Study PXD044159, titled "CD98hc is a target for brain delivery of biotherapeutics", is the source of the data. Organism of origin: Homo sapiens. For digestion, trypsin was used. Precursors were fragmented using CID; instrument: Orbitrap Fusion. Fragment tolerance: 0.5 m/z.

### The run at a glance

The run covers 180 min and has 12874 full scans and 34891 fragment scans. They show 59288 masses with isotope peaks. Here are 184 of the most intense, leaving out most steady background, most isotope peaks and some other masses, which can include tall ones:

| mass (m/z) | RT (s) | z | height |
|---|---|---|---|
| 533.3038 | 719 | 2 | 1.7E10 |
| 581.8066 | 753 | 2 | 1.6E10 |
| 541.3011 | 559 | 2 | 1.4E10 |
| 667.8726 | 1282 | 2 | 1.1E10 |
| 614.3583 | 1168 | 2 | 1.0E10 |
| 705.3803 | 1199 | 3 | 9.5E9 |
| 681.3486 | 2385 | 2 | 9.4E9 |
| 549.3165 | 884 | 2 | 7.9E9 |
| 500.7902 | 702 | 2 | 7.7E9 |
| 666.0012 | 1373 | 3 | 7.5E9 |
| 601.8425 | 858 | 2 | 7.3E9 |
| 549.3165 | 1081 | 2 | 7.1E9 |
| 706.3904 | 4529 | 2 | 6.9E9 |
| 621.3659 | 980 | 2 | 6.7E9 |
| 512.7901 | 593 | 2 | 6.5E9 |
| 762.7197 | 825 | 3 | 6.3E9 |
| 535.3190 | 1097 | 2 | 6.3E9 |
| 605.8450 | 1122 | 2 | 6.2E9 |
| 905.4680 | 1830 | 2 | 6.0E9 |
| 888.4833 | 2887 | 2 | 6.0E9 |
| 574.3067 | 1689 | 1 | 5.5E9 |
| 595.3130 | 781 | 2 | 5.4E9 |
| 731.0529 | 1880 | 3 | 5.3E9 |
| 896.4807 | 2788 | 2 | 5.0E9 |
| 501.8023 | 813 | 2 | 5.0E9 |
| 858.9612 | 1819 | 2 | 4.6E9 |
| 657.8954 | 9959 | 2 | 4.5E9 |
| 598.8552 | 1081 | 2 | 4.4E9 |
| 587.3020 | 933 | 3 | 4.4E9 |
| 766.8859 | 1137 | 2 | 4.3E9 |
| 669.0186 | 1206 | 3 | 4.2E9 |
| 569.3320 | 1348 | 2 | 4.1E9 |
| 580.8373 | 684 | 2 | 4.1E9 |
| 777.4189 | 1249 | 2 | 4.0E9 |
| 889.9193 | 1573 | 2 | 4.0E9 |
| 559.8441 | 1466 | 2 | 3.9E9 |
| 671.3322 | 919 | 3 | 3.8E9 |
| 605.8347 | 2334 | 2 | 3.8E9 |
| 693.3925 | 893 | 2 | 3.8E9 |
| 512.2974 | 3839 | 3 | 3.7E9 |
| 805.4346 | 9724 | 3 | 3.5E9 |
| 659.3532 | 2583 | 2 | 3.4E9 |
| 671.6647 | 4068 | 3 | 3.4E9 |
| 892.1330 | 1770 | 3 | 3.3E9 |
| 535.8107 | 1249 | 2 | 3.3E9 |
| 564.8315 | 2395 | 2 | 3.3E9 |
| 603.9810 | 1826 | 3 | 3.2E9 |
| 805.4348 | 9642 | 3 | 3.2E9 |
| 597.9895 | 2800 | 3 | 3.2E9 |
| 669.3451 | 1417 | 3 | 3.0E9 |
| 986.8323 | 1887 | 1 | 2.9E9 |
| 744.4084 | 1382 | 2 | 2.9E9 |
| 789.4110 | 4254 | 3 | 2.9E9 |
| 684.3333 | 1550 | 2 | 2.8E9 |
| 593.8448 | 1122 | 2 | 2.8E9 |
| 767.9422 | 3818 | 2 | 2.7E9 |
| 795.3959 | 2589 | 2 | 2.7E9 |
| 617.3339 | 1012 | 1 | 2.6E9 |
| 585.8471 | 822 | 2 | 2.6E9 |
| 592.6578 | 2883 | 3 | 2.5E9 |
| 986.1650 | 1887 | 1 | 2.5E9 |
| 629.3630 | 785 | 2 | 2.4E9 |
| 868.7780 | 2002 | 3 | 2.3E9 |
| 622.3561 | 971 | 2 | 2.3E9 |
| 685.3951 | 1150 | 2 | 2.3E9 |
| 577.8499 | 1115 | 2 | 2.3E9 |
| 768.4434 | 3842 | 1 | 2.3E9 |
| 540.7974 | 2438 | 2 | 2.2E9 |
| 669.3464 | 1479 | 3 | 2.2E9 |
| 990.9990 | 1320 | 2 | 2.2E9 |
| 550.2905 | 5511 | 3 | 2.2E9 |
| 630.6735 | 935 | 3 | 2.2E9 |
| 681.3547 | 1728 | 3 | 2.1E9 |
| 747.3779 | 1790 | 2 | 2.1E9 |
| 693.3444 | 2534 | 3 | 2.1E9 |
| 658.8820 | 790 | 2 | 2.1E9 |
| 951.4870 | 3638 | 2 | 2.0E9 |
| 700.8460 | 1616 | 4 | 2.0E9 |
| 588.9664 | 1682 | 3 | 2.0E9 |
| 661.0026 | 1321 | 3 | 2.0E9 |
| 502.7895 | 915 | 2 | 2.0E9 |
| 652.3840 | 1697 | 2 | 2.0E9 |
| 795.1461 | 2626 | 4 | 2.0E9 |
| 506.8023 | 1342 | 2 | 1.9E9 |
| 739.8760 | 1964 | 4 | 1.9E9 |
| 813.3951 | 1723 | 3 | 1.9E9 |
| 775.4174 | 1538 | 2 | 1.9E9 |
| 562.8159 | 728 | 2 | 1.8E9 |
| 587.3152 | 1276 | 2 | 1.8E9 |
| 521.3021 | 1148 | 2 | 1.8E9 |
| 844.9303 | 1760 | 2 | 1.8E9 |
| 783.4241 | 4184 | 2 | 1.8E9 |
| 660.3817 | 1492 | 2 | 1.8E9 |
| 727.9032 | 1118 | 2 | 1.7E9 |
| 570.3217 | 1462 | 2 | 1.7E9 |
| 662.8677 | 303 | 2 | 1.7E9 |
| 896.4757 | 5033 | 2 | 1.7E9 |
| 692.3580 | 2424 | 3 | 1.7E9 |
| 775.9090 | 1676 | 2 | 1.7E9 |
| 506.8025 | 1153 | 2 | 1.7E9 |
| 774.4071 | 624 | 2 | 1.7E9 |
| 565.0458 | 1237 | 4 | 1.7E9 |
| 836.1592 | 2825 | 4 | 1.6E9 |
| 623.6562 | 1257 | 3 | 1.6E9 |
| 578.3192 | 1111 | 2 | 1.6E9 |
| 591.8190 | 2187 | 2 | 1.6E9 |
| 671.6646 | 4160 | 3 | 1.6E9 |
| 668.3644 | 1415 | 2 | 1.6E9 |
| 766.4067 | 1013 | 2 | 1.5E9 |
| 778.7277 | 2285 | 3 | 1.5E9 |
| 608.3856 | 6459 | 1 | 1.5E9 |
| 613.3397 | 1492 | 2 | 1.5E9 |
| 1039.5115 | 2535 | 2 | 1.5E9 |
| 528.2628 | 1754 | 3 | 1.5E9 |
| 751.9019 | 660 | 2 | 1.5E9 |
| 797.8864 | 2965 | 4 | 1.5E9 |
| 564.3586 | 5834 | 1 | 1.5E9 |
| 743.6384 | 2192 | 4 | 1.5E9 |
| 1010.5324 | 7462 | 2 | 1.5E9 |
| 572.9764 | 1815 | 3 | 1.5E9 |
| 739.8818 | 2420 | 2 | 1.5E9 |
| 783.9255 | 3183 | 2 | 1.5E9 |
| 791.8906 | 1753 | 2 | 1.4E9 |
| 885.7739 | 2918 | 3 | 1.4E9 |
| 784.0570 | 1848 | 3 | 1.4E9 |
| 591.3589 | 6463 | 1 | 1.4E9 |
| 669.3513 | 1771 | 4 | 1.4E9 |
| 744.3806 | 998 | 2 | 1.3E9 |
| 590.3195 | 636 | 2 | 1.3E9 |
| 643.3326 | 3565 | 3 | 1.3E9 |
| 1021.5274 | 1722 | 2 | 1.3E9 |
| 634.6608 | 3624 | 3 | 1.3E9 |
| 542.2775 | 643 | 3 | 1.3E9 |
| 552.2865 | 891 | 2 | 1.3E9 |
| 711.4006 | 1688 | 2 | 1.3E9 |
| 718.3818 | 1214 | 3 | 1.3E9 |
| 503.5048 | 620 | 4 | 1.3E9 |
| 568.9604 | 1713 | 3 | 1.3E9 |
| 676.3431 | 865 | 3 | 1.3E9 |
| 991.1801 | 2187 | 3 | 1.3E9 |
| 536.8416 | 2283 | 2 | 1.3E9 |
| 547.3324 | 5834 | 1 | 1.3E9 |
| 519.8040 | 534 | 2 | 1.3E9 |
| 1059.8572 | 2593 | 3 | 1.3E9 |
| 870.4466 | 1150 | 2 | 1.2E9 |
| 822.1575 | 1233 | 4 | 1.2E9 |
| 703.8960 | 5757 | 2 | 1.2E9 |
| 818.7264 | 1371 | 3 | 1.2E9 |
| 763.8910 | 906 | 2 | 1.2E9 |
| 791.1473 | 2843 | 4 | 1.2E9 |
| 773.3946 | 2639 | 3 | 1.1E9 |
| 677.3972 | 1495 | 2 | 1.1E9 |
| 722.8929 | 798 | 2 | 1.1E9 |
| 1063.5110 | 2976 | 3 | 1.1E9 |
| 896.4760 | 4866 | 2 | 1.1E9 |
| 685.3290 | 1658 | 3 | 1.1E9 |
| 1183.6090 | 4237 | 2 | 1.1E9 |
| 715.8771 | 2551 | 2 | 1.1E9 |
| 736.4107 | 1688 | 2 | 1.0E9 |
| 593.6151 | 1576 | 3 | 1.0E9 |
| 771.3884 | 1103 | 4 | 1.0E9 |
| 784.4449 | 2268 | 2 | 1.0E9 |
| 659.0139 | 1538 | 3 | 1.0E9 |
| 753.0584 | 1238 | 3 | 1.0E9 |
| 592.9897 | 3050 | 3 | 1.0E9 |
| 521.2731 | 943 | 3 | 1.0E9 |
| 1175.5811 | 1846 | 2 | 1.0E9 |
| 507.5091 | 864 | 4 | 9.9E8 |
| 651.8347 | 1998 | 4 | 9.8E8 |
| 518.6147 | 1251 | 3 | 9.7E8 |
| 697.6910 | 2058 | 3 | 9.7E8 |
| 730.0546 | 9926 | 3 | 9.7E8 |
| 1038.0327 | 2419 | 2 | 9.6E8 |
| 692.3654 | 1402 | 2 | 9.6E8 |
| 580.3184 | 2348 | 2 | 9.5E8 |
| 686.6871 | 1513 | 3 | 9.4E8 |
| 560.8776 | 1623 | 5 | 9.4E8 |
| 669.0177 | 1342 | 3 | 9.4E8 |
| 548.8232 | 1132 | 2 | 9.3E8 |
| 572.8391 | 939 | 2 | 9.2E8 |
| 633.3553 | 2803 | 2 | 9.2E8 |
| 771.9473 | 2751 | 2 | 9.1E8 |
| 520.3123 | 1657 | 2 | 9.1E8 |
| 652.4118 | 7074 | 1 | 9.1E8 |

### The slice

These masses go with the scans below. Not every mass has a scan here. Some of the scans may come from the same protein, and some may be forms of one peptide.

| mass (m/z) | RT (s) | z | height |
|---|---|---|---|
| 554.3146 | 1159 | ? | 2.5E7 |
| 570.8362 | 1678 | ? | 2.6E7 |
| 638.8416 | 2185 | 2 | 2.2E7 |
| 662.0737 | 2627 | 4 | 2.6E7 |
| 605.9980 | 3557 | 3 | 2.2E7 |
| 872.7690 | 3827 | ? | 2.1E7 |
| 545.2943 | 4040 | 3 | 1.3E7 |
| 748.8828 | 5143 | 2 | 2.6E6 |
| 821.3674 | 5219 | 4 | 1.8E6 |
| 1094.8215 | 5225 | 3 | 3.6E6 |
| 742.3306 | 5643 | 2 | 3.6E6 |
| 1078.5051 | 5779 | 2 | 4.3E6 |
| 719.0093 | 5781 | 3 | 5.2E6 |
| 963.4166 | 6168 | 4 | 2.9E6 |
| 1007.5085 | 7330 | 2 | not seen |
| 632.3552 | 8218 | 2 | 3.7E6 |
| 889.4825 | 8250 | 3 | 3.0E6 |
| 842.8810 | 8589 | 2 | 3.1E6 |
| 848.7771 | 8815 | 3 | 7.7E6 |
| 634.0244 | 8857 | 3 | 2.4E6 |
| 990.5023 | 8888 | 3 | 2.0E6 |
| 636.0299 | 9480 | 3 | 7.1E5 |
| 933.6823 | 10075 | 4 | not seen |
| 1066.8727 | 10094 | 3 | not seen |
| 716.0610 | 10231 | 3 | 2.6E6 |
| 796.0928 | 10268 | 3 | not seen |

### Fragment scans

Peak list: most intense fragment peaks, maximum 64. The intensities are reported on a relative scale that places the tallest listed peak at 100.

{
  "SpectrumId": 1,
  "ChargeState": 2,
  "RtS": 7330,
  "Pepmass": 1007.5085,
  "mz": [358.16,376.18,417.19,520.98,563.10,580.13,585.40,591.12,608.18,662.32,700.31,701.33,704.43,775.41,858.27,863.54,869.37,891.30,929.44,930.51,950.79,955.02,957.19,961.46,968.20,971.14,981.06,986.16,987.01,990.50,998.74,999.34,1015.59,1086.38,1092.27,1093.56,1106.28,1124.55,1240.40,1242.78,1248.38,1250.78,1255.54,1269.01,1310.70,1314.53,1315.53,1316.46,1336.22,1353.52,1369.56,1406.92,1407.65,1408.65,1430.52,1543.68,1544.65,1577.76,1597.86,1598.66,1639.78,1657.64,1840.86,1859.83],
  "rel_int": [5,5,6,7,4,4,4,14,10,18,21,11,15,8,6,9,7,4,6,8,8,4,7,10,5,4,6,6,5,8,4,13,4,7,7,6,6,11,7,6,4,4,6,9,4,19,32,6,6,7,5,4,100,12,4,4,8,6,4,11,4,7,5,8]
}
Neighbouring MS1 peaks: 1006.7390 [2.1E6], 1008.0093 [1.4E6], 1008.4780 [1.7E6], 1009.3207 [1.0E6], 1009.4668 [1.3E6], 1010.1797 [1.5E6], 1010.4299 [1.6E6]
Potential peptides:
#1 [TMT6plex]-QLNDSAAYYLNDLER (highly likely, 90%)
Peak assignments: b1 (358.16); y3 (417.19); b3 (585.40); b4 (700.31); b4 isotope (701.33); b6 (858.27); b7 (929.44); parent-H2O++ (998.74); parent-NH3++ (999.34); b9 (1255.54); y11 (1314.53); y13 (1543.68); b12 (1597.86); y14-NH3 (1639.78)

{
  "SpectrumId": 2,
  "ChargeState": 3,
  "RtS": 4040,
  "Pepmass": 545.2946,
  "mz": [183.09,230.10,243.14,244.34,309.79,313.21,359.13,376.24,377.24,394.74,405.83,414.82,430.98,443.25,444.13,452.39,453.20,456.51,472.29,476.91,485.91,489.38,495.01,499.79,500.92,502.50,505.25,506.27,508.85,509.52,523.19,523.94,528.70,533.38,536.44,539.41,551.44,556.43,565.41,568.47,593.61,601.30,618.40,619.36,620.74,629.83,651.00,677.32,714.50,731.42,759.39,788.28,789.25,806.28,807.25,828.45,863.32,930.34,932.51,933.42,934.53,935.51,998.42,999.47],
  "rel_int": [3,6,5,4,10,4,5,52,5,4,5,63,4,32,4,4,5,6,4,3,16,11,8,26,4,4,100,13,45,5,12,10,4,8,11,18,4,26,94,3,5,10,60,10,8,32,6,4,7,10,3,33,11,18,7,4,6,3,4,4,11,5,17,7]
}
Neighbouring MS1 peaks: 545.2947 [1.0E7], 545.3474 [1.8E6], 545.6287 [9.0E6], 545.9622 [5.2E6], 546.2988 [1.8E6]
Potential peptides:
#1 EC[Carbamidomethyl]QSLRLELEK[TMT6plex] (more likely than not, 65%)
Peak assignments: b5++ or y3++ (309.79); y1 (376.24); y1 isotope (377.24); y5++ (430.98); b8-H2O++ or y6-H2O++ (499.79); y2 or b4 (505.25); y6++ or b8++ (508.85); parent-H2O+++ (539.41); b9-H2O++ or y7-H2O++ (556.43); y7++ or b9++ (565.41); y3-NH3 or b5-NH3 (601.30); y3 (618.40); y3 isotope (619.36); b10-H2O++ (620.74); b10++ (629.83)

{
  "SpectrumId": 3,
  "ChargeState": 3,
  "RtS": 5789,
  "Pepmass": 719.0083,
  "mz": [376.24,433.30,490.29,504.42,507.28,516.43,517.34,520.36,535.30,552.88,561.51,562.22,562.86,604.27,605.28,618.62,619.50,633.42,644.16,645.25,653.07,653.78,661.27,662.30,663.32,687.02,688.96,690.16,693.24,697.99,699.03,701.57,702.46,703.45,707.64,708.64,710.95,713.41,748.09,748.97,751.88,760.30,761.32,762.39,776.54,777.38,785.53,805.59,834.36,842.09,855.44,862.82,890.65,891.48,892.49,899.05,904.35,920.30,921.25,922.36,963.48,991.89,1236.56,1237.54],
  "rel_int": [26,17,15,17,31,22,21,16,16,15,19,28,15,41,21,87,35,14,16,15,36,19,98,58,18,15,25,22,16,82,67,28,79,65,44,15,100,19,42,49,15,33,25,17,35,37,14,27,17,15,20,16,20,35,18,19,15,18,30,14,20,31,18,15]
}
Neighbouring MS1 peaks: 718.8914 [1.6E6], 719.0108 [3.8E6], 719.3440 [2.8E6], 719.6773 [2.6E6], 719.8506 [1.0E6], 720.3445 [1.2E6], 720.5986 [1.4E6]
Potential peptides:
#1 [TMT6plex]-NYPSSLC[Carbamidomethyl]ALC[Carbamidomethyl]VGDEQGR (almost certain, 99%)
Peak assignments: b2-NH3 (490.29); b2 (507.28); y10++ or b8-H2O++ (552.88); y5 (604.27); y5 isotope (605.28); b9++ (618.62); y6 (661.27); b11++ (748.09); y7 (760.30); b12++ or y14++ (776.54); b13++ (834.36); b6 (891.48); b6 isotope (892.49); y8 (920.30)

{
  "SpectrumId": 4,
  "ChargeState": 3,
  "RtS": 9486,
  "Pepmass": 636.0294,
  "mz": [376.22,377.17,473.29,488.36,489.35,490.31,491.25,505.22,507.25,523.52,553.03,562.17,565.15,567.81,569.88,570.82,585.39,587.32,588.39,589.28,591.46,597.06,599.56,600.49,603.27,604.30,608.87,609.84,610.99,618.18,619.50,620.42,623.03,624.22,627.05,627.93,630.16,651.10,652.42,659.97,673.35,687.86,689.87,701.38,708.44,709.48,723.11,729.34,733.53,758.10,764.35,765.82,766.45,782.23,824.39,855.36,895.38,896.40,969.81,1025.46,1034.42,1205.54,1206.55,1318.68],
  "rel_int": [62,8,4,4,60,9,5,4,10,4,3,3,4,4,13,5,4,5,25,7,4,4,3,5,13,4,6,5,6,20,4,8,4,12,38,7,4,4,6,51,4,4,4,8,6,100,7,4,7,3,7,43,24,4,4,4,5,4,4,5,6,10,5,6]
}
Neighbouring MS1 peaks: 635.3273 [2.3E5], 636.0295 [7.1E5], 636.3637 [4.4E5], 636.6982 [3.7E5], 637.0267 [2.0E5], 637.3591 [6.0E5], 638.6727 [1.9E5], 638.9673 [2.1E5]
Potential peptides:
#1 YEILQSVDDAAIVIK[TMT6plex] (highly likely, 90%)
Peak assignments: y1 (376.22); y1 isotope (377.17); y2 (489.35); y2 isotope (490.31); b10++ (567.81); y3 (588.39); y3 isotope (589.28); b11++ (603.27); b12++ (659.97); y4 (701.38); b13++ (709.48); b14++ (765.82); b11 (1205.54); b11 isotope (1206.55); b12 (1318.68)

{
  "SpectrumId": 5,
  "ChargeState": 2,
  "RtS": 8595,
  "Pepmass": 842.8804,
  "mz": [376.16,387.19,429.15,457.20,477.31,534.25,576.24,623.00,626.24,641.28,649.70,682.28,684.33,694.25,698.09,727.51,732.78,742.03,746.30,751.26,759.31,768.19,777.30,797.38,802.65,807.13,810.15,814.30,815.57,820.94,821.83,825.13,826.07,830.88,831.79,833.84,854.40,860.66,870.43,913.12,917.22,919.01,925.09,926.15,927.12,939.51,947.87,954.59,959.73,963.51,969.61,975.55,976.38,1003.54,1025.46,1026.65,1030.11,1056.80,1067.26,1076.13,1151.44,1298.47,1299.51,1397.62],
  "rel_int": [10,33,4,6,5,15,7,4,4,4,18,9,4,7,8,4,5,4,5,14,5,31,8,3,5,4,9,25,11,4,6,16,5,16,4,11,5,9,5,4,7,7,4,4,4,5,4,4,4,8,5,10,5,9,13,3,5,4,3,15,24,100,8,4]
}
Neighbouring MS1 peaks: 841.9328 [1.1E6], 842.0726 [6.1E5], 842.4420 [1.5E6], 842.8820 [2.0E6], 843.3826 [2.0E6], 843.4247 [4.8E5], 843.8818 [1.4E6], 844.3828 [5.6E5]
Potential peptides:
#1 [TMT6plex]-EC[Carbamidomethyl]YC[Carbamidomethyl]PPDFPSAL (more likely than not, 75%)
Peak assignments: y4 (387.19); y5 (534.25); b3 (682.28); y7 (746.30); a4 (814.30); parent-H2O++ (833.84); b5 (939.51); y9 (1003.54); b7 (1151.44); b8 (1298.47); b8 isotope (1299.51)

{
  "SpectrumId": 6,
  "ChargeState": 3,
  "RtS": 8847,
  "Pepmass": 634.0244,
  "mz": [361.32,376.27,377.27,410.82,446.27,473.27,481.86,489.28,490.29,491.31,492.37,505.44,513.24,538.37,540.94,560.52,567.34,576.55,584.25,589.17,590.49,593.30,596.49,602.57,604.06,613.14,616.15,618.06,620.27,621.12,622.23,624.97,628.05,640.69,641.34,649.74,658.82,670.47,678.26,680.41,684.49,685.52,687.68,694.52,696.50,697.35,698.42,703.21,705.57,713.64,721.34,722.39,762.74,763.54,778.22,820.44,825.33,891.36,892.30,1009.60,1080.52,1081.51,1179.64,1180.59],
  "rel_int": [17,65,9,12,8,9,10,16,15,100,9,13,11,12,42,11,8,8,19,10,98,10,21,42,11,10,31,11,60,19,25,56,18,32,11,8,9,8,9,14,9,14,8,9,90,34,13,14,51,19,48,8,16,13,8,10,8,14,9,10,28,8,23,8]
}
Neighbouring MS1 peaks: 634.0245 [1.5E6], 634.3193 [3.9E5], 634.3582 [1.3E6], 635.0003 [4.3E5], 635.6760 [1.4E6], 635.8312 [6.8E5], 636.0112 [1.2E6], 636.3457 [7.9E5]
Potential peptides:
#1 VADNLAIQLAAVTEDK[TMT6plex] (almost certain, 99%)
Peak assignments: y4++ (361.32); y1 (376.27); y1 isotope (377.27); y5++ (410.82); y6++ (446.27); y2-H2O (473.27); y7++ (481.86); y2 (491.31); y2 isotope (492.37); b10++ (505.44); b5 (513.24); y8++ (538.37); b11++ (540.94); b6 (584.25); b12++ (590.49); y9++ (602.57); y3 (620.27); y3 isotope (621.12); parent-H2O+++ (628.05); b13++ (640.69); y10-H2O++ (649.74); y10++ (658.82); y11++ (694.52); b14-H2O++ (696.50); b14++ (705.57); y4 (721.34); y4 isotope (722.39); y5 (820.44); b8 (825.33); y6 (891.36); y6 isotope (892.30); b10 (1009.60); b11 (1080.52); b11 isotope (1081.51); b12 (1179.64); b12 isotope (1180.59)

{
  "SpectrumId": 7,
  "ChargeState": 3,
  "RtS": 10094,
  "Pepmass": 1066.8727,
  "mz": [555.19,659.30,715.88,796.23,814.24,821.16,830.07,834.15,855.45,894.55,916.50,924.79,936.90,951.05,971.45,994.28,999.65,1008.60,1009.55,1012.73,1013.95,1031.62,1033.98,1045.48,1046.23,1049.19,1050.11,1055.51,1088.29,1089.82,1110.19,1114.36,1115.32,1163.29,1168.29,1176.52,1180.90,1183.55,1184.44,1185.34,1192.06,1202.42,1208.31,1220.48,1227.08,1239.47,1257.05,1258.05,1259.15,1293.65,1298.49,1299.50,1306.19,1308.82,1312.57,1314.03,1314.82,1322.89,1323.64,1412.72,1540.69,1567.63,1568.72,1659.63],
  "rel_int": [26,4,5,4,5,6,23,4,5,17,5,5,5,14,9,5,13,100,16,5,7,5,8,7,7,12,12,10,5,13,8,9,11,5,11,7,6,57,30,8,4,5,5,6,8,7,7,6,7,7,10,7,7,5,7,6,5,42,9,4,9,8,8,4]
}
Potential peptides:
#1 [TMT6plex]-RLDDYLNTPLLDEIDPDSAEEPPVSR (highly likely, 90%)
Peak assignments: y5 (555.19); b9++ (659.30); b10++ (715.88); b12++ (830.07); b13++ (894.55); b14++ (951.05); y9 (971.45); b15-H2O++ (999.65); b15++ (1008.60); b17++ (1114.36); y11 (1183.55); y11 isotope (1184.44); b8 (1220.48); y22-NH3++ or y22-H2O++ (1227.08); y12 (1298.49); y12 isotope (1299.50); b21++ (1322.89); b10-H2O (1412.72); y14 (1540.69)

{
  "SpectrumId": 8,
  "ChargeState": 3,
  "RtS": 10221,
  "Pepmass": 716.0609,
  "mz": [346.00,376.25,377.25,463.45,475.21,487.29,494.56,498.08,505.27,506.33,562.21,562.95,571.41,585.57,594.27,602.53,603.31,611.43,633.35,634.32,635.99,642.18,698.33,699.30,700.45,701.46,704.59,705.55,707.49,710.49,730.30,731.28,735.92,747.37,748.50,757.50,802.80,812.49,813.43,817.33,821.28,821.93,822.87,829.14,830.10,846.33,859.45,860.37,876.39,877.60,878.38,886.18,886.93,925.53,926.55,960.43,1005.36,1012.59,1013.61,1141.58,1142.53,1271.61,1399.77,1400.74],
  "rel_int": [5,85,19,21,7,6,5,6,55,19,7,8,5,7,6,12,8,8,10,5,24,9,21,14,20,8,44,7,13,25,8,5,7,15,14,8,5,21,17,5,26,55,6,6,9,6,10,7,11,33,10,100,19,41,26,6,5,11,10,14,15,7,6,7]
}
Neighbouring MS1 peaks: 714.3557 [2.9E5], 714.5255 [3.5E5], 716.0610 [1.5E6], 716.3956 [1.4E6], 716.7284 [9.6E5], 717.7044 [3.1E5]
Potential peptides:
#1 [TMT6plex]-LLQDLLSEEENQEK[TMT6plex] (almost certain, 99%)
Peak assignments: y1 (376.25); y1 isotope (377.25); b6++ (463.45); y2-H2O (487.29); y2 (505.27); y2 isotope (506.33); b8++ (571.41); y8++ (611.43); y3 (633.35); y3 isotope (634.32); b9++ (635.99); b10++ (700.45); y4-NH3 (730.30); y4-NH3 isotope (731.28); y4 (747.37); b11++ (757.50); b5 (812.49); b12++ (821.93); y12++ (846.33); y5-NH3 (859.45); y5-NH3 isotope (860.37); y5 (876.39); b13++ (886.18); b6 (925.53); b6 isotope (926.55); y6 (1005.36); b7 (1012.59); b8 (1141.58); b10 (1399.77)

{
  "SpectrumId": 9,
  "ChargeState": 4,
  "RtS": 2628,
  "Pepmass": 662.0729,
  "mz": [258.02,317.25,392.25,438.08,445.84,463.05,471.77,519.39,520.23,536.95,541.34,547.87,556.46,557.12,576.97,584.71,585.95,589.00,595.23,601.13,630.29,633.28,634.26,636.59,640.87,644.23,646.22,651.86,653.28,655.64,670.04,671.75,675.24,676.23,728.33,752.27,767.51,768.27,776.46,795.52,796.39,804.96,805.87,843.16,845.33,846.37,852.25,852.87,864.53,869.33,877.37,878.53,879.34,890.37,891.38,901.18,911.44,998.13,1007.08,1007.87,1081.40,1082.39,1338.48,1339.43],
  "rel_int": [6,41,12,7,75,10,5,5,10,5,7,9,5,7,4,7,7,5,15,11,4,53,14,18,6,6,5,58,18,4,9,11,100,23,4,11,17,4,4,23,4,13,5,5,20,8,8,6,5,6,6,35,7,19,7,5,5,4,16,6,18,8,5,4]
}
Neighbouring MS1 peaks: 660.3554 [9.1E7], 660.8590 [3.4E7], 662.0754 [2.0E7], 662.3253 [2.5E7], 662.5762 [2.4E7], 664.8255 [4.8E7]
Potential peptides: no reliable match

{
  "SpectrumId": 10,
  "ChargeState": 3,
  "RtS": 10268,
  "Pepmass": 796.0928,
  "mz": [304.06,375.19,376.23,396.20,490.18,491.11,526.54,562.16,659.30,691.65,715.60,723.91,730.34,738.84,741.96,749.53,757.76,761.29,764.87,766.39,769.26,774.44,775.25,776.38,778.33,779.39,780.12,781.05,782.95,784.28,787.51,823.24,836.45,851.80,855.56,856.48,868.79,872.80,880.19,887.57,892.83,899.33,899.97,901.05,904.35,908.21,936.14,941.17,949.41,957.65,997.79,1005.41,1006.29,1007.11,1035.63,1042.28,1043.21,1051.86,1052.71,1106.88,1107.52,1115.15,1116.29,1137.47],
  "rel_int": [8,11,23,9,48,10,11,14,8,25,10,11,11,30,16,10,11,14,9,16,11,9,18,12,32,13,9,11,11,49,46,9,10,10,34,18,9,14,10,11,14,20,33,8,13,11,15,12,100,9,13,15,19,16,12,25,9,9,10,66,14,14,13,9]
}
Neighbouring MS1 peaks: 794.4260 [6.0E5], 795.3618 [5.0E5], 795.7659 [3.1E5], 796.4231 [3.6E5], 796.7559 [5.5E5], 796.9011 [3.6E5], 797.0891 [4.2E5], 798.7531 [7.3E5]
Potential peptides:
#1 [TMT6plex]-ILLQGTPVAQMTEDAVDAER (highly likely, 90%)
Peak assignments: y2 (304.06); y3 (375.19); y4 (490.18); y4 isotope (491.11); b11++ (691.65); b12++ (741.96); y14++ (766.39); y7 (775.25); b6 (855.56); b6 isotope (856.48); b15++ (899.97); y8 (904.35); b16++ (949.41); y9 (1005.41); b18++ (1042.28); b19++ (1106.88)

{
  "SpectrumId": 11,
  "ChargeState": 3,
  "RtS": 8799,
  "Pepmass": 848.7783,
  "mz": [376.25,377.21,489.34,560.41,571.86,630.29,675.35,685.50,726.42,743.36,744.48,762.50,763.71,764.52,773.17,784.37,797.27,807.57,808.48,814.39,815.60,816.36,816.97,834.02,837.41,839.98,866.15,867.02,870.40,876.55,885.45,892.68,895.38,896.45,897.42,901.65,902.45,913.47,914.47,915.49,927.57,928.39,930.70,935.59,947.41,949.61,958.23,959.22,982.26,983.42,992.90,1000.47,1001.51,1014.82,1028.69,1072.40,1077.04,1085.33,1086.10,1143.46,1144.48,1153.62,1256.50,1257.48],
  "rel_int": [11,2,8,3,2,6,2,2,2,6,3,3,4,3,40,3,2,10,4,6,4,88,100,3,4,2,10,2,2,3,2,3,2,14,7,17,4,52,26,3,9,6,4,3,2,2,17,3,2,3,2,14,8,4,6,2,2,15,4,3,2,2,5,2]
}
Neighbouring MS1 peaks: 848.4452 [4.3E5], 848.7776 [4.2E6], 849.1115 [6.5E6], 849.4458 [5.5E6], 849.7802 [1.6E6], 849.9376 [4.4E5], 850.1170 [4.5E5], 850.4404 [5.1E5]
Potential peptides:
#1 ENC[Carbamidomethyl]LILAVSPANSDLANSDALK[TMT6plex] (almost certain, 99%)
Peak assignments: y1 (376.25); y1 isotope (377.21); y2 (489.34); y3 (560.41); b5 (630.29); y4 (675.35); b13++ (685.50); b6-NH3 (726.42); b6 (743.36); y5 (762.50); y13++ (773.17); y14-H2O++ (807.57); b7 (814.39); y14++ (816.36); y15++ (866.15); y6 (876.55); b8-NH3 (896.45); b8-NH3 isotope (897.42); y16++ (901.65); b8 (913.47); b8 isotope (914.47); b18++ (935.59); y17++ (958.23); b9-NH3 (983.42); b9 (1000.47); b9 isotope (1001.51); b21++ (1085.33)

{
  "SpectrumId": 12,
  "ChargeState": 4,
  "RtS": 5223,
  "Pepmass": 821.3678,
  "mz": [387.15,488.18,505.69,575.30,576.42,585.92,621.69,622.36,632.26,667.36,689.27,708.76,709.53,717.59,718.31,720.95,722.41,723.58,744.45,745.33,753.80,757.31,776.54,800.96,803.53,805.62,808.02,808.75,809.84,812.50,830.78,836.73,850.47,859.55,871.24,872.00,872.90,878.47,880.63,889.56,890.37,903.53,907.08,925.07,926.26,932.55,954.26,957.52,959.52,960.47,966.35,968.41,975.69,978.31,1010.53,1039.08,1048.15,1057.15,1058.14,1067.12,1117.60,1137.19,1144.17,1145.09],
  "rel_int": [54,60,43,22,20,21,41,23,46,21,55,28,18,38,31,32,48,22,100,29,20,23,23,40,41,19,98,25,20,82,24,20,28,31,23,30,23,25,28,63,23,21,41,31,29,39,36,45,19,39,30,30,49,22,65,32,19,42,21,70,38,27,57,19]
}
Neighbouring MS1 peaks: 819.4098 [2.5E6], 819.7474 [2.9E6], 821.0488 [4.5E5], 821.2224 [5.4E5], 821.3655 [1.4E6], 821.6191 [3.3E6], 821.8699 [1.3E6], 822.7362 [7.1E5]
Potential peptides:
#1 [TMT6plex]-YGSGQQC[Carbamidomethyl]C[Carbamidomethyl]YTADGTQLLTADSSGGSTPDR (almost certain, 99%)
Peak assignments: y3 (387.15); y4 (488.18); y5 (575.30); y6 (632.26); y7 (689.27); b5 (722.41); b5 isotope (723.58); y16++ (803.53); b6 (850.47); y18++ (889.56); y19++ (925.07); b15++ (954.26); y20++ (975.69); y10 (978.31); b16++ (1010.53); y21++ (1057.15); b17++ (1067.12); b18++ (1117.60); y22++ (1137.19); b19-H2O++ (1144.17)

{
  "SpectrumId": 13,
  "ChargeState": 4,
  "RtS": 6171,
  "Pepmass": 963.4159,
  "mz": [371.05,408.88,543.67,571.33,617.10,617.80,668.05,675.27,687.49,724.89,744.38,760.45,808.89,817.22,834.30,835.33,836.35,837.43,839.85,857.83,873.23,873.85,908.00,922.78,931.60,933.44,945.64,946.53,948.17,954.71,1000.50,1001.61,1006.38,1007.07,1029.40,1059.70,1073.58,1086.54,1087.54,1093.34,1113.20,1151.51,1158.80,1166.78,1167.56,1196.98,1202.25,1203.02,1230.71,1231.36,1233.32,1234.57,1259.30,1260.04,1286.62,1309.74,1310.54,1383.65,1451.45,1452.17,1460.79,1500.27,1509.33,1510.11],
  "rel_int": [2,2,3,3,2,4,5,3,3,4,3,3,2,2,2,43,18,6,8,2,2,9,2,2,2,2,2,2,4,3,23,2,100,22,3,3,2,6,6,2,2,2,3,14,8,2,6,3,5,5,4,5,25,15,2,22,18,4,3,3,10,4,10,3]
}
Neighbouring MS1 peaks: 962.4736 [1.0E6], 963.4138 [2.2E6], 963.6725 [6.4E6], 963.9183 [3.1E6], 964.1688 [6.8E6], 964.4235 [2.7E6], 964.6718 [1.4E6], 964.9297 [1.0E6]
Potential peptides:
#1 [TMT6plex]-AIC[Carbamidomethyl]TC[Carbamidomethyl]PPGFTGGAC[Carbamidomethyl]DQDVDEC[Carbamidomethyl]SIGANPC[Carbamidomethyl]EHLGR (highly likely, 90%)
Peak assignments: b4 (675.27); b5 (835.33); b5 isotope (836.35); y24+++ (873.85); y28-NH3+++ or y28-H2O+++ (1000.50); y28+++ (1006.38); b7 (1029.40); y20++ (1166.78); y21++ (1202.25); y22++ (1230.71); y23++ (1259.30); y24++ (1309.74)

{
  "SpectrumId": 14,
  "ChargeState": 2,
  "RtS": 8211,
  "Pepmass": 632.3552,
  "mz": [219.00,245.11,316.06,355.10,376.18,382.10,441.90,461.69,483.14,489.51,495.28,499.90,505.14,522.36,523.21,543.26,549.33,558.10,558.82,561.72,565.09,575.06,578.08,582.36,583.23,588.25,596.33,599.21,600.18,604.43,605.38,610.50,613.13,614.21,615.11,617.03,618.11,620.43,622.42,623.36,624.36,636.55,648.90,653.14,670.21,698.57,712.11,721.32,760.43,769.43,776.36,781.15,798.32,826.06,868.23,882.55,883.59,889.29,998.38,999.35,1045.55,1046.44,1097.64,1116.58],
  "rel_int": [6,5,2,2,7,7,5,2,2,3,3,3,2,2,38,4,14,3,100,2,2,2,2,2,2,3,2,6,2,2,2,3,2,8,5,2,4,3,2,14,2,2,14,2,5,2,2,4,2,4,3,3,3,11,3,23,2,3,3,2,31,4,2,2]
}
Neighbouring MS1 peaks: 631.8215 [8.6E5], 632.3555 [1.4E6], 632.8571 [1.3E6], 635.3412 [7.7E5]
Potential peptides:
#1 [TMT6plex]-VLTPELYAE (almost certain, 99%)
Peak assignments: y2 (219.00); y3 (382.10); y4 (495.28); b3 (543.26); parent-H2O++ (623.36); y6 (721.32); b5 (769.43); b6 (882.55); b6 isotope (883.59); b7 (1045.55); b7 isotope (1046.44); b8 (1116.58)

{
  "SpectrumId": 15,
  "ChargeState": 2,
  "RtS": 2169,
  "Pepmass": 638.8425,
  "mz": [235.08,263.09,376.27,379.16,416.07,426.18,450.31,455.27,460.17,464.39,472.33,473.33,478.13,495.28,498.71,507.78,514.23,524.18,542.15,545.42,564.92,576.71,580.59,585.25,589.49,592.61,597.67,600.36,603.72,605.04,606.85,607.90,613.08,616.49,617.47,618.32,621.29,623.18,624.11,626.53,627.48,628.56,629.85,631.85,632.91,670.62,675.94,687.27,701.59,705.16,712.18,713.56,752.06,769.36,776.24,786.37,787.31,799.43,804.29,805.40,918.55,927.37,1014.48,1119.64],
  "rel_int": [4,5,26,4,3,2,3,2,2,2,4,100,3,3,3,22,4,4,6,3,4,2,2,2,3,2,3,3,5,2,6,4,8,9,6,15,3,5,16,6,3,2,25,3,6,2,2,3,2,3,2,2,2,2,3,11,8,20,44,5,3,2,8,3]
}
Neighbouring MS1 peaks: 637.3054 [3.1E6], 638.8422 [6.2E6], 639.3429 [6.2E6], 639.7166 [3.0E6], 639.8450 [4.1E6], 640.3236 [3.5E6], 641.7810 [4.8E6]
Potential peptides:
#1 YVSQYYPK[TMT6plex] (almost certain, 98%)
Peak assignments: a2 (235.08); b2 (263.09); y1 (376.27); y2-H2O (455.27); b4-H2O (460.17); y2 (473.33); b4 (478.13); y6++ (507.78); y3-H2O (618.32); b5-H2O (623.18); b5-NH3 (624.11); parent-H2O++ (629.85); b6-H2O (786.37); y4 (799.43); b6 (804.29); b6 isotope (805.40); y6 (1014.48)

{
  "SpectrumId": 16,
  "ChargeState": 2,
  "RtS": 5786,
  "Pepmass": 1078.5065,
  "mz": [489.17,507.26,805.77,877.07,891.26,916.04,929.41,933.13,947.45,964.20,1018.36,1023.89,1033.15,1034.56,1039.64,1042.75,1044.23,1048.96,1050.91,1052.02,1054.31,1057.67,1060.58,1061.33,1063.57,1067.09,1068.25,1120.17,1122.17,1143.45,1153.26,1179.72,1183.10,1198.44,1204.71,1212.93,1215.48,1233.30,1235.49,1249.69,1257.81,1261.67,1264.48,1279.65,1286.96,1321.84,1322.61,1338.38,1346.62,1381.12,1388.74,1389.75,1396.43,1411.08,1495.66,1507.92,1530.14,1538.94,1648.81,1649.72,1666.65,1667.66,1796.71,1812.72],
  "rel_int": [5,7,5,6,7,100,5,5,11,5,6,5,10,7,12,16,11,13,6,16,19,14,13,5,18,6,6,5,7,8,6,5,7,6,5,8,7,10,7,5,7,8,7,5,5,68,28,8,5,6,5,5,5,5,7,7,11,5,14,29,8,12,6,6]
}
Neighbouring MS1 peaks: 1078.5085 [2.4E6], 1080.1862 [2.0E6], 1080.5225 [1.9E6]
Potential peptides:
#1 [TMT6plex]-NYPSSLC[Carbamidomethyl]ALC[Carbamidomethyl]VGDEQGR isolated at M+1 (about even, 45%)
Peak assignments: b2 (507.26); b6 (891.26); b7-NH3 (1034.56); b9 (1235.49); y11 (1264.48); y15 or b13-H2O (1648.81); b13-NH3 (1649.72); b13 (1666.65)

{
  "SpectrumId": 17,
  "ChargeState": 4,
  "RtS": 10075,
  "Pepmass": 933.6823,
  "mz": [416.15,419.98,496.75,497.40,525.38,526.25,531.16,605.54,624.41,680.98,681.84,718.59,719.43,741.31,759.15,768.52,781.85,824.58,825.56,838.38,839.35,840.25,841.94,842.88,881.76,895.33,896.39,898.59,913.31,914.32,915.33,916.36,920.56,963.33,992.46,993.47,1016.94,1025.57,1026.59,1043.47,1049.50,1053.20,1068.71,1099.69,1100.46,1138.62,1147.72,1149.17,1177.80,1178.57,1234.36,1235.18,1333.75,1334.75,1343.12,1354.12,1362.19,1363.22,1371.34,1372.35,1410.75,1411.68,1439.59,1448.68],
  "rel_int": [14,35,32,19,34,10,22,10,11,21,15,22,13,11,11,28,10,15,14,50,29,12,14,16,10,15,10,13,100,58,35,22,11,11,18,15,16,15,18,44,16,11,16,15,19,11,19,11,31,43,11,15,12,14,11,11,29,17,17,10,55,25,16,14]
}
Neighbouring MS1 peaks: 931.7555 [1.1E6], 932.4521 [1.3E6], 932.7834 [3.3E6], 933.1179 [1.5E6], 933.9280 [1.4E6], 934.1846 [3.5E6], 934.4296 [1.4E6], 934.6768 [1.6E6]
Potential peptides:
#1 [TMT6plex]-YLC[Carbamidomethyl]SC[Carbamidomethyl]PPGTLGVLC[Carbamidomethyl]EINEDDC[Carbamidomethyl]GPGPPLDSGPR (almost certain, 99%)
Peak assignments: y4 (416.15); y8++ (419.98); y10++ (496.75); y11++ (525.38); y5 (531.16); y7 (741.31); y8 (838.38); y8 isotope (839.35); y16++ (841.94); y9 or b5-H2O (895.33); y17++ (898.59); b5 (913.31); b5 isotope (914.32); y18++ (963.33); y10 (992.46); b16++ (1025.57); y11 (1049.50); y20++ (1099.69); y21++ (1149.17); y22++ (1177.80); y23++ (1234.36); y14 (1439.59)

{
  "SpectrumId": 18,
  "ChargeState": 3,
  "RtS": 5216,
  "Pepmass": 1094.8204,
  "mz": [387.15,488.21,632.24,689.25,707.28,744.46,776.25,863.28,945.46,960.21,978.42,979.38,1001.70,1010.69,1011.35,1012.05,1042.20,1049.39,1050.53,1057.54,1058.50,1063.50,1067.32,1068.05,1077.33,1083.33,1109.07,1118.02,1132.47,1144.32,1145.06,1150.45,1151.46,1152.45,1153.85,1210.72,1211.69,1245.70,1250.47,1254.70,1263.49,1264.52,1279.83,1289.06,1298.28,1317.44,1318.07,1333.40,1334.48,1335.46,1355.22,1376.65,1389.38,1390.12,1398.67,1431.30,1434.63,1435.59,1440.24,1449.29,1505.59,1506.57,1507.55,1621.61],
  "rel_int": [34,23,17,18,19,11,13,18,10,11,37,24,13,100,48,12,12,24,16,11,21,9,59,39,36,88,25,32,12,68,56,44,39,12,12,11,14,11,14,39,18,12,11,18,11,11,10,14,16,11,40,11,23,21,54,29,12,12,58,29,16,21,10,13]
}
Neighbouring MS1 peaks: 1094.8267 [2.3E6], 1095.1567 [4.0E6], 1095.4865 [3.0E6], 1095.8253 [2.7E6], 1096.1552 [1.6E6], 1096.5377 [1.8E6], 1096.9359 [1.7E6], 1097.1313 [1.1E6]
The same neutral mass as scan 12, at another charge and at about the same time. Shared peaks include scan 12's b16++, b17++, y3, y4, y6, y7 and y10.
Potential peptides:
#1 [TMT6plex]-YGSGQQC[Carbamidomethyl]C[Carbamidomethyl]YTADGTQLLTADSSGGSTPDR (almost certain, 99%)
Peak assignments: y3 (387.15); y4 (488.21); y6 (632.24); y7 (689.25); y8 (776.25); y9 (863.28); y10 (978.42); y10 isotope (979.38); b16++ (1010.69); y11 (1049.39); y11 isotope (1050.53); b17++ (1067.32); y12-H2O (1132.47); y12 (1150.45); y12 isotope (1151.46); b20++ (1210.72); y13 (1263.49); y13 isotope (1264.52); b9 (1333.40); y14 (1376.65); b10 (1434.63); b10 isotope (1435.59); b11 (1505.59)

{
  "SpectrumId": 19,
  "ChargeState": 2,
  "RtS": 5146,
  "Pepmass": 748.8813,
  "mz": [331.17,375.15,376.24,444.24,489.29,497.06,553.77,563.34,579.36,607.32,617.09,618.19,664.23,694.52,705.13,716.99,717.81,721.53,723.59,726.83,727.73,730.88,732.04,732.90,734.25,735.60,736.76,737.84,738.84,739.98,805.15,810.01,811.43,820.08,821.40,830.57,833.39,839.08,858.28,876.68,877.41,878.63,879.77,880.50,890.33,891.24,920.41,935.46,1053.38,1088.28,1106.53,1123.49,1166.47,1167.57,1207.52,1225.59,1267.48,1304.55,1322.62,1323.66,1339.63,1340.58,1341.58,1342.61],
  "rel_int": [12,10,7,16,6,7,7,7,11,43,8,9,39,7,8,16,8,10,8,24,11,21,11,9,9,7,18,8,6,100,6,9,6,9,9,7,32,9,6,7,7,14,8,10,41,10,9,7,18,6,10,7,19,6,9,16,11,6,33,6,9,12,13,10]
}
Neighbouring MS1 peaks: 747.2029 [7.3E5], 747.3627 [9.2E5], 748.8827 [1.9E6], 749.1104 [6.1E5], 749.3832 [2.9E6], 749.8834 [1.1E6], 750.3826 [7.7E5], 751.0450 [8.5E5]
Potential peptides:
#1 [TMT6plex]-TLYPESWTDR (almost certain, 99%)
Peak assignments: b1 (331.17); b2 (444.24); a3 (579.36); b3 (607.32); y5 (664.23); parent-H2O++ (739.98); b5 (833.39); y7 (890.33); y7 isotope (891.24); b6 (920.41); y8 (1053.38); b7 (1106.53); y9 (1166.47); y9 isotope (1167.57); b8 (1207.52); b9-H2O (1304.55); b9 (1322.62); b9 isotope (1323.66)

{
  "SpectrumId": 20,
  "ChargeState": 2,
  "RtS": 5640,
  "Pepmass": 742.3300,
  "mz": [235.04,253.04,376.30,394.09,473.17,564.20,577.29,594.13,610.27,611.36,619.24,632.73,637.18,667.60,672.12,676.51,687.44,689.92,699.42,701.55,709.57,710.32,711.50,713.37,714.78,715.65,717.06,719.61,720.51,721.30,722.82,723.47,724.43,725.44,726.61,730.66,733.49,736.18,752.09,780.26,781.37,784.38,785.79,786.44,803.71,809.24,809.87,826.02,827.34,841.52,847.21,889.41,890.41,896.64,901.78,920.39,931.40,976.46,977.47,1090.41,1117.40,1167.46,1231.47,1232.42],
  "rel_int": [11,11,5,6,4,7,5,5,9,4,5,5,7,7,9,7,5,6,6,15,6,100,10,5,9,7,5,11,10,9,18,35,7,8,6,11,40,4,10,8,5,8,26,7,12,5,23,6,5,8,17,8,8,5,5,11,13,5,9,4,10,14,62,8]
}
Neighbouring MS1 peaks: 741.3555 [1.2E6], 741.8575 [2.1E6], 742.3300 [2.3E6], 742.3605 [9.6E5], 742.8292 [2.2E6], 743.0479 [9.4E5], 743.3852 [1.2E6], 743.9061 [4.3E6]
Potential peptides:
#1 [TMT6plex]-DYEFM[Oxidation]WNPH (almost certain, 99%)
Peak assignments: y2-H2O (235.04); y2 (253.04); b3-H2O (619.24); b3 (637.18); parent-H2O++ (733.49); b4 (784.38); y6 (847.21); b5 (931.40); y7 (976.46); b6 (1117.40); b7 (1231.47); b7 isotope (1232.42)

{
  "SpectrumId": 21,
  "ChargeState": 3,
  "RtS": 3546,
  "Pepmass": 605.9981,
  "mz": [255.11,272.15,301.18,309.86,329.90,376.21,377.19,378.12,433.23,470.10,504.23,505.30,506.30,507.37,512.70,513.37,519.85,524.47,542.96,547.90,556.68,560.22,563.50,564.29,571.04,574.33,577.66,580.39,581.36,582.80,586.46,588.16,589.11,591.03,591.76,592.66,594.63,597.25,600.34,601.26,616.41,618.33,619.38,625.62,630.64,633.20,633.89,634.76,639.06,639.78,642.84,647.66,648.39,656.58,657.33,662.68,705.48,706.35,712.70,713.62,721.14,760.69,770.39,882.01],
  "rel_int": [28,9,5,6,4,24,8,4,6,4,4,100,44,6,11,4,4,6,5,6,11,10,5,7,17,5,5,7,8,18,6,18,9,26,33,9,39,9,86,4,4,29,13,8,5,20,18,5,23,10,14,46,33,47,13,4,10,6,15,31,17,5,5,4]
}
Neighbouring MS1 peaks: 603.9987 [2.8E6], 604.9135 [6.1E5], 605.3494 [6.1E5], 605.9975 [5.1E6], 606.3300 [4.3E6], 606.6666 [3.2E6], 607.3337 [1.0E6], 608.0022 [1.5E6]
Potential peptides:
#1 LEHLYLNNNSIEK[TMT6plex] (almost certain, 98%)
Peak assignments: y1 (376.21); y1 isotope (377.19); y2 (505.30); y2 isotope (506.30); y7++ (524.47); b9++ (556.68); y3 (618.33); y3 isotope (619.38); b11++ (656.58); y4 (705.48); b12++ (721.14)

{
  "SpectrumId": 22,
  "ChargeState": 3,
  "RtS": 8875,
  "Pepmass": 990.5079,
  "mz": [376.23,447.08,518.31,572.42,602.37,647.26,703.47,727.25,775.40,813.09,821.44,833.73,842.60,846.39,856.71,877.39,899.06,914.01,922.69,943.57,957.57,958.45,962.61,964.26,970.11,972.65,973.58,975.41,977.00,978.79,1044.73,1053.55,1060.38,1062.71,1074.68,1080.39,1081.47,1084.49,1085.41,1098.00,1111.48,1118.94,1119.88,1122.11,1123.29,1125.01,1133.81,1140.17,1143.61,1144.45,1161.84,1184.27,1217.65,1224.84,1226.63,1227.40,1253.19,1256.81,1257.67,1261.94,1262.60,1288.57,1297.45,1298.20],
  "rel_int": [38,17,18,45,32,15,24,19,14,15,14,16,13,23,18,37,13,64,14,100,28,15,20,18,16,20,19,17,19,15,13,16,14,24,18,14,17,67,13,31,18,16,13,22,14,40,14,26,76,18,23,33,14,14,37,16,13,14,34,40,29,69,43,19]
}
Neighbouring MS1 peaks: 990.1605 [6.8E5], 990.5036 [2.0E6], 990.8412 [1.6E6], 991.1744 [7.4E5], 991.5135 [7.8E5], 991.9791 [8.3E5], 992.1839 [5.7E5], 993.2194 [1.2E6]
Potential peptides:
#1 HDPTFEPLFPSETTLNPSLAQEAAK[TMT6plex] (highly likely, 90%)
Peak assignments: y1 (376.23); y3 (518.31); y9++ (572.42); y4 (647.26); b6 (727.25); y5 (775.40); y14-H2O++ (842.60); y6 (846.39); b16++ (914.01); y16++ (943.57); b17++ (962.61); b19-H2O++ (1053.55); b19++ (1062.71); b9 (1084.49); b9 isotope (1085.41); b20++ (1098.00); y19++ (1122.11); y9 (1143.61); y9 isotope (1144.45); b22-H2O++ (1217.65); b22++ (1226.63); b23-H2O++ (1253.19); y10 (1257.67); b23++ (1261.94); b24-H2O++ (1288.57); b24++ (1297.45)

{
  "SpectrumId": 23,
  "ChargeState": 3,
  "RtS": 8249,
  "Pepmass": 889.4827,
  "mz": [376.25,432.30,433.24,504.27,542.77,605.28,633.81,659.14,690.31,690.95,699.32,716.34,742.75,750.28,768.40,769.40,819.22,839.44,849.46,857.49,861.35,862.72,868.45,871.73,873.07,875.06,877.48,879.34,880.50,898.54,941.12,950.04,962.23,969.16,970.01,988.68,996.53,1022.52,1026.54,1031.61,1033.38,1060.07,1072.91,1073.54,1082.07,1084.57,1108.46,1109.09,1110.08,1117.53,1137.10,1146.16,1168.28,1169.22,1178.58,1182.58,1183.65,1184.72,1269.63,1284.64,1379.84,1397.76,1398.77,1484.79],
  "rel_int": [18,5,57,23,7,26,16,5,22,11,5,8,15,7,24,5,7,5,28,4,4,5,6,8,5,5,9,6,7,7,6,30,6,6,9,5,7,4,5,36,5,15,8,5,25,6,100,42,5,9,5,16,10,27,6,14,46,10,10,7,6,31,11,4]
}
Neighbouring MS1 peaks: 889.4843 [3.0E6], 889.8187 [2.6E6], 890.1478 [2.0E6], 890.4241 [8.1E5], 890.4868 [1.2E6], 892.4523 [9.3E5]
Potential peptides:
#1 [TMT6plex]-IQAEQVDAVTLSGEDIYTAGK[TMT6plex] (almost certain, 99%)
Peak assignments: y1 (376.25); y2 (433.24); y3 (504.27); y4 (605.28); b10-H2O++ (633.81); b11-H2O++ (690.31); b11++ (699.32); b12++ or y12++ (742.75); y5 (768.40); y5 isotope (769.40); b6-H2O (880.50); b6 (898.54); b16-H2O++ (941.12); b16++ (950.04); b17-H2O++ (1022.52); b17++ (1031.61); b18++ (1082.07); b8 (1084.57); b19-H2O++ or y8-NH3 (1108.46); b19++ (1117.53); b20-H2O++ (1137.10); b20++ (1146.16); y9 (1182.58); b9 (1183.65); b9 isotope (1184.72); y10 (1269.63); b10 (1284.64); b11-H2O (1379.84); b11 (1397.76); b11 isotope (1398.77); b12 (1484.79)

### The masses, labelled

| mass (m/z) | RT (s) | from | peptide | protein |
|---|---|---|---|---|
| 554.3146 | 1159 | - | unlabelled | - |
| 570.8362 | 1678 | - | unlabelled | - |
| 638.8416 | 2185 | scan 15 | YVSQYYPK[TMT6plex] | HP1BP3 |
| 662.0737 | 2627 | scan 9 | unlabelled | - |
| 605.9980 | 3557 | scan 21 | LEHLYLNNNSIEK[TMT6plex] | PRELP |
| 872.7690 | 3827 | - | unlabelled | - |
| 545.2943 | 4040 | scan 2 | EC[Carbamidomethyl]QSLRLELEK[TMT6plex] (uncertain) | TPR, if the peptide is right |
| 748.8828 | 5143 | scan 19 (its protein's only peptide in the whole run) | [TMT6plex]-TLYPESWTDR | NTN4 (rests on one peptide) |
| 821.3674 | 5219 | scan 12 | [TMT6plex]-YGSGQQC[Carbamidomethyl]C[Carbamidomethyl]YTADGTQLLTADSSGGSTPDR | SUSD2 |
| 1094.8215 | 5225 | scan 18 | [TMT6plex]-YGSGQQC[Carbamidomethyl]C[Carbamidomethyl]YTADGTQLLTADSSGGSTPDR | SUSD2 |
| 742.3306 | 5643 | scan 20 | [TMT6plex]-DYEFM[Oxidation]WNPH | CKB |
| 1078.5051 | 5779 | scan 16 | [TMT6plex]-NYPSSLC[Carbamidomethyl]ALC[Carbamidomethyl]VGDEQGR isolated at M+1 (only a guess) | MELTF, if the peptide is right |
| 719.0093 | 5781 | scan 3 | [TMT6plex]-NYPSSLC[Carbamidomethyl]ALC[Carbamidomethyl]VGDEQGR | MELTF |
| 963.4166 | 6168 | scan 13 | [TMT6plex]-AIC[Carbamidomethyl]TC[Carbamidomethyl]PPGFTGGAC[Carbamidomethyl]DQDVDEC[Carbamidomethyl]SIGANPC[Carbamidomethyl]EHLGR | NOTCH3 |
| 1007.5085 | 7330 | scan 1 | [TMT6plex]-QLNDSAAYYLNDLER | GNAI2 |
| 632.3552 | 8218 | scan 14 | [TMT6plex]-VLTPELYAE | CKB |
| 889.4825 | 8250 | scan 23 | [TMT6plex]-IQAEQVDAVTLSGEDIYTAGK[TMT6plex] | MELTF |
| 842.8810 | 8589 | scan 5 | [TMT6plex]-EC[Carbamidomethyl]YC[Carbamidomethyl]PPDFPSAL (uncertain) | PRELP, if the peptide is right |
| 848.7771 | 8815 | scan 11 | ENC[Carbamidomethyl]LILAVSPANSDLANSDALK[TMT6plex] | DNM1 |
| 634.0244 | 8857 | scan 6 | VADNLAIQLAAVTEDK[TMT6plex] | ILF3 |
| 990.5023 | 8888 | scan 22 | HDPTFEPLFPSETTLNPSLAQEAAK[TMT6plex] | SUSD2 |
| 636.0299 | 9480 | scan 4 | YEILQSVDDAAIVIK[TMT6plex] | ILF3 |
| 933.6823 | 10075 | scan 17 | [TMT6plex]-YLC[Carbamidomethyl]SC[Carbamidomethyl]PPGTLGVLC[Carbamidomethyl]EINEDDC[Carbamidomethyl]GPGPPLDSGPR | NOTCH3 |
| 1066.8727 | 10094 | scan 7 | [TMT6plex]-RLDDYLNTPLLDEIDPDSAEEPPVSR | CLIC2 |
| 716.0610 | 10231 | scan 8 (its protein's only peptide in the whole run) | [TMT6plex]-LLQDLLSEEENQEK[TMT6plex] | BRSK2 (rests on one peptide) |
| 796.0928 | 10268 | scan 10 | [TMT6plex]-ILLQGTPVAQMTEDAVDAER | C3 |

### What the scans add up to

- Scans 3 and 23: 2 peptides of Melanotransferrin (MELTF, P08582). These scans cover residues 410-430 and 526-542 of its 738 residues. Scan 16 may belong here too.
- Scans 4 and 6: 2 peptides of Interleukin enhancer-binding factor 3 (ILF3, Q12906). These scans cover residues 128-158 of its 894 residues.
- Scans 12, 18 and 22: 2 peptides of Sushi domain-containing protein 2 (SUSD2, Q9UGT4). These scans cover residues 360-388 and 657-681 of its 822 residues.
- Scans 13 and 17: 2 peptides of Neurogenic locus notch homolog protein 3 (NOTCH3, Q9UM47). These scans cover residues 375-407 and 1144-1175 of its 2321 residues.
- Scans 14 and 20: 2 peptides of Creatine kinase B-type (CKB, P12277). These scans cover residues 33-41 and 268-276 of its 381 residues.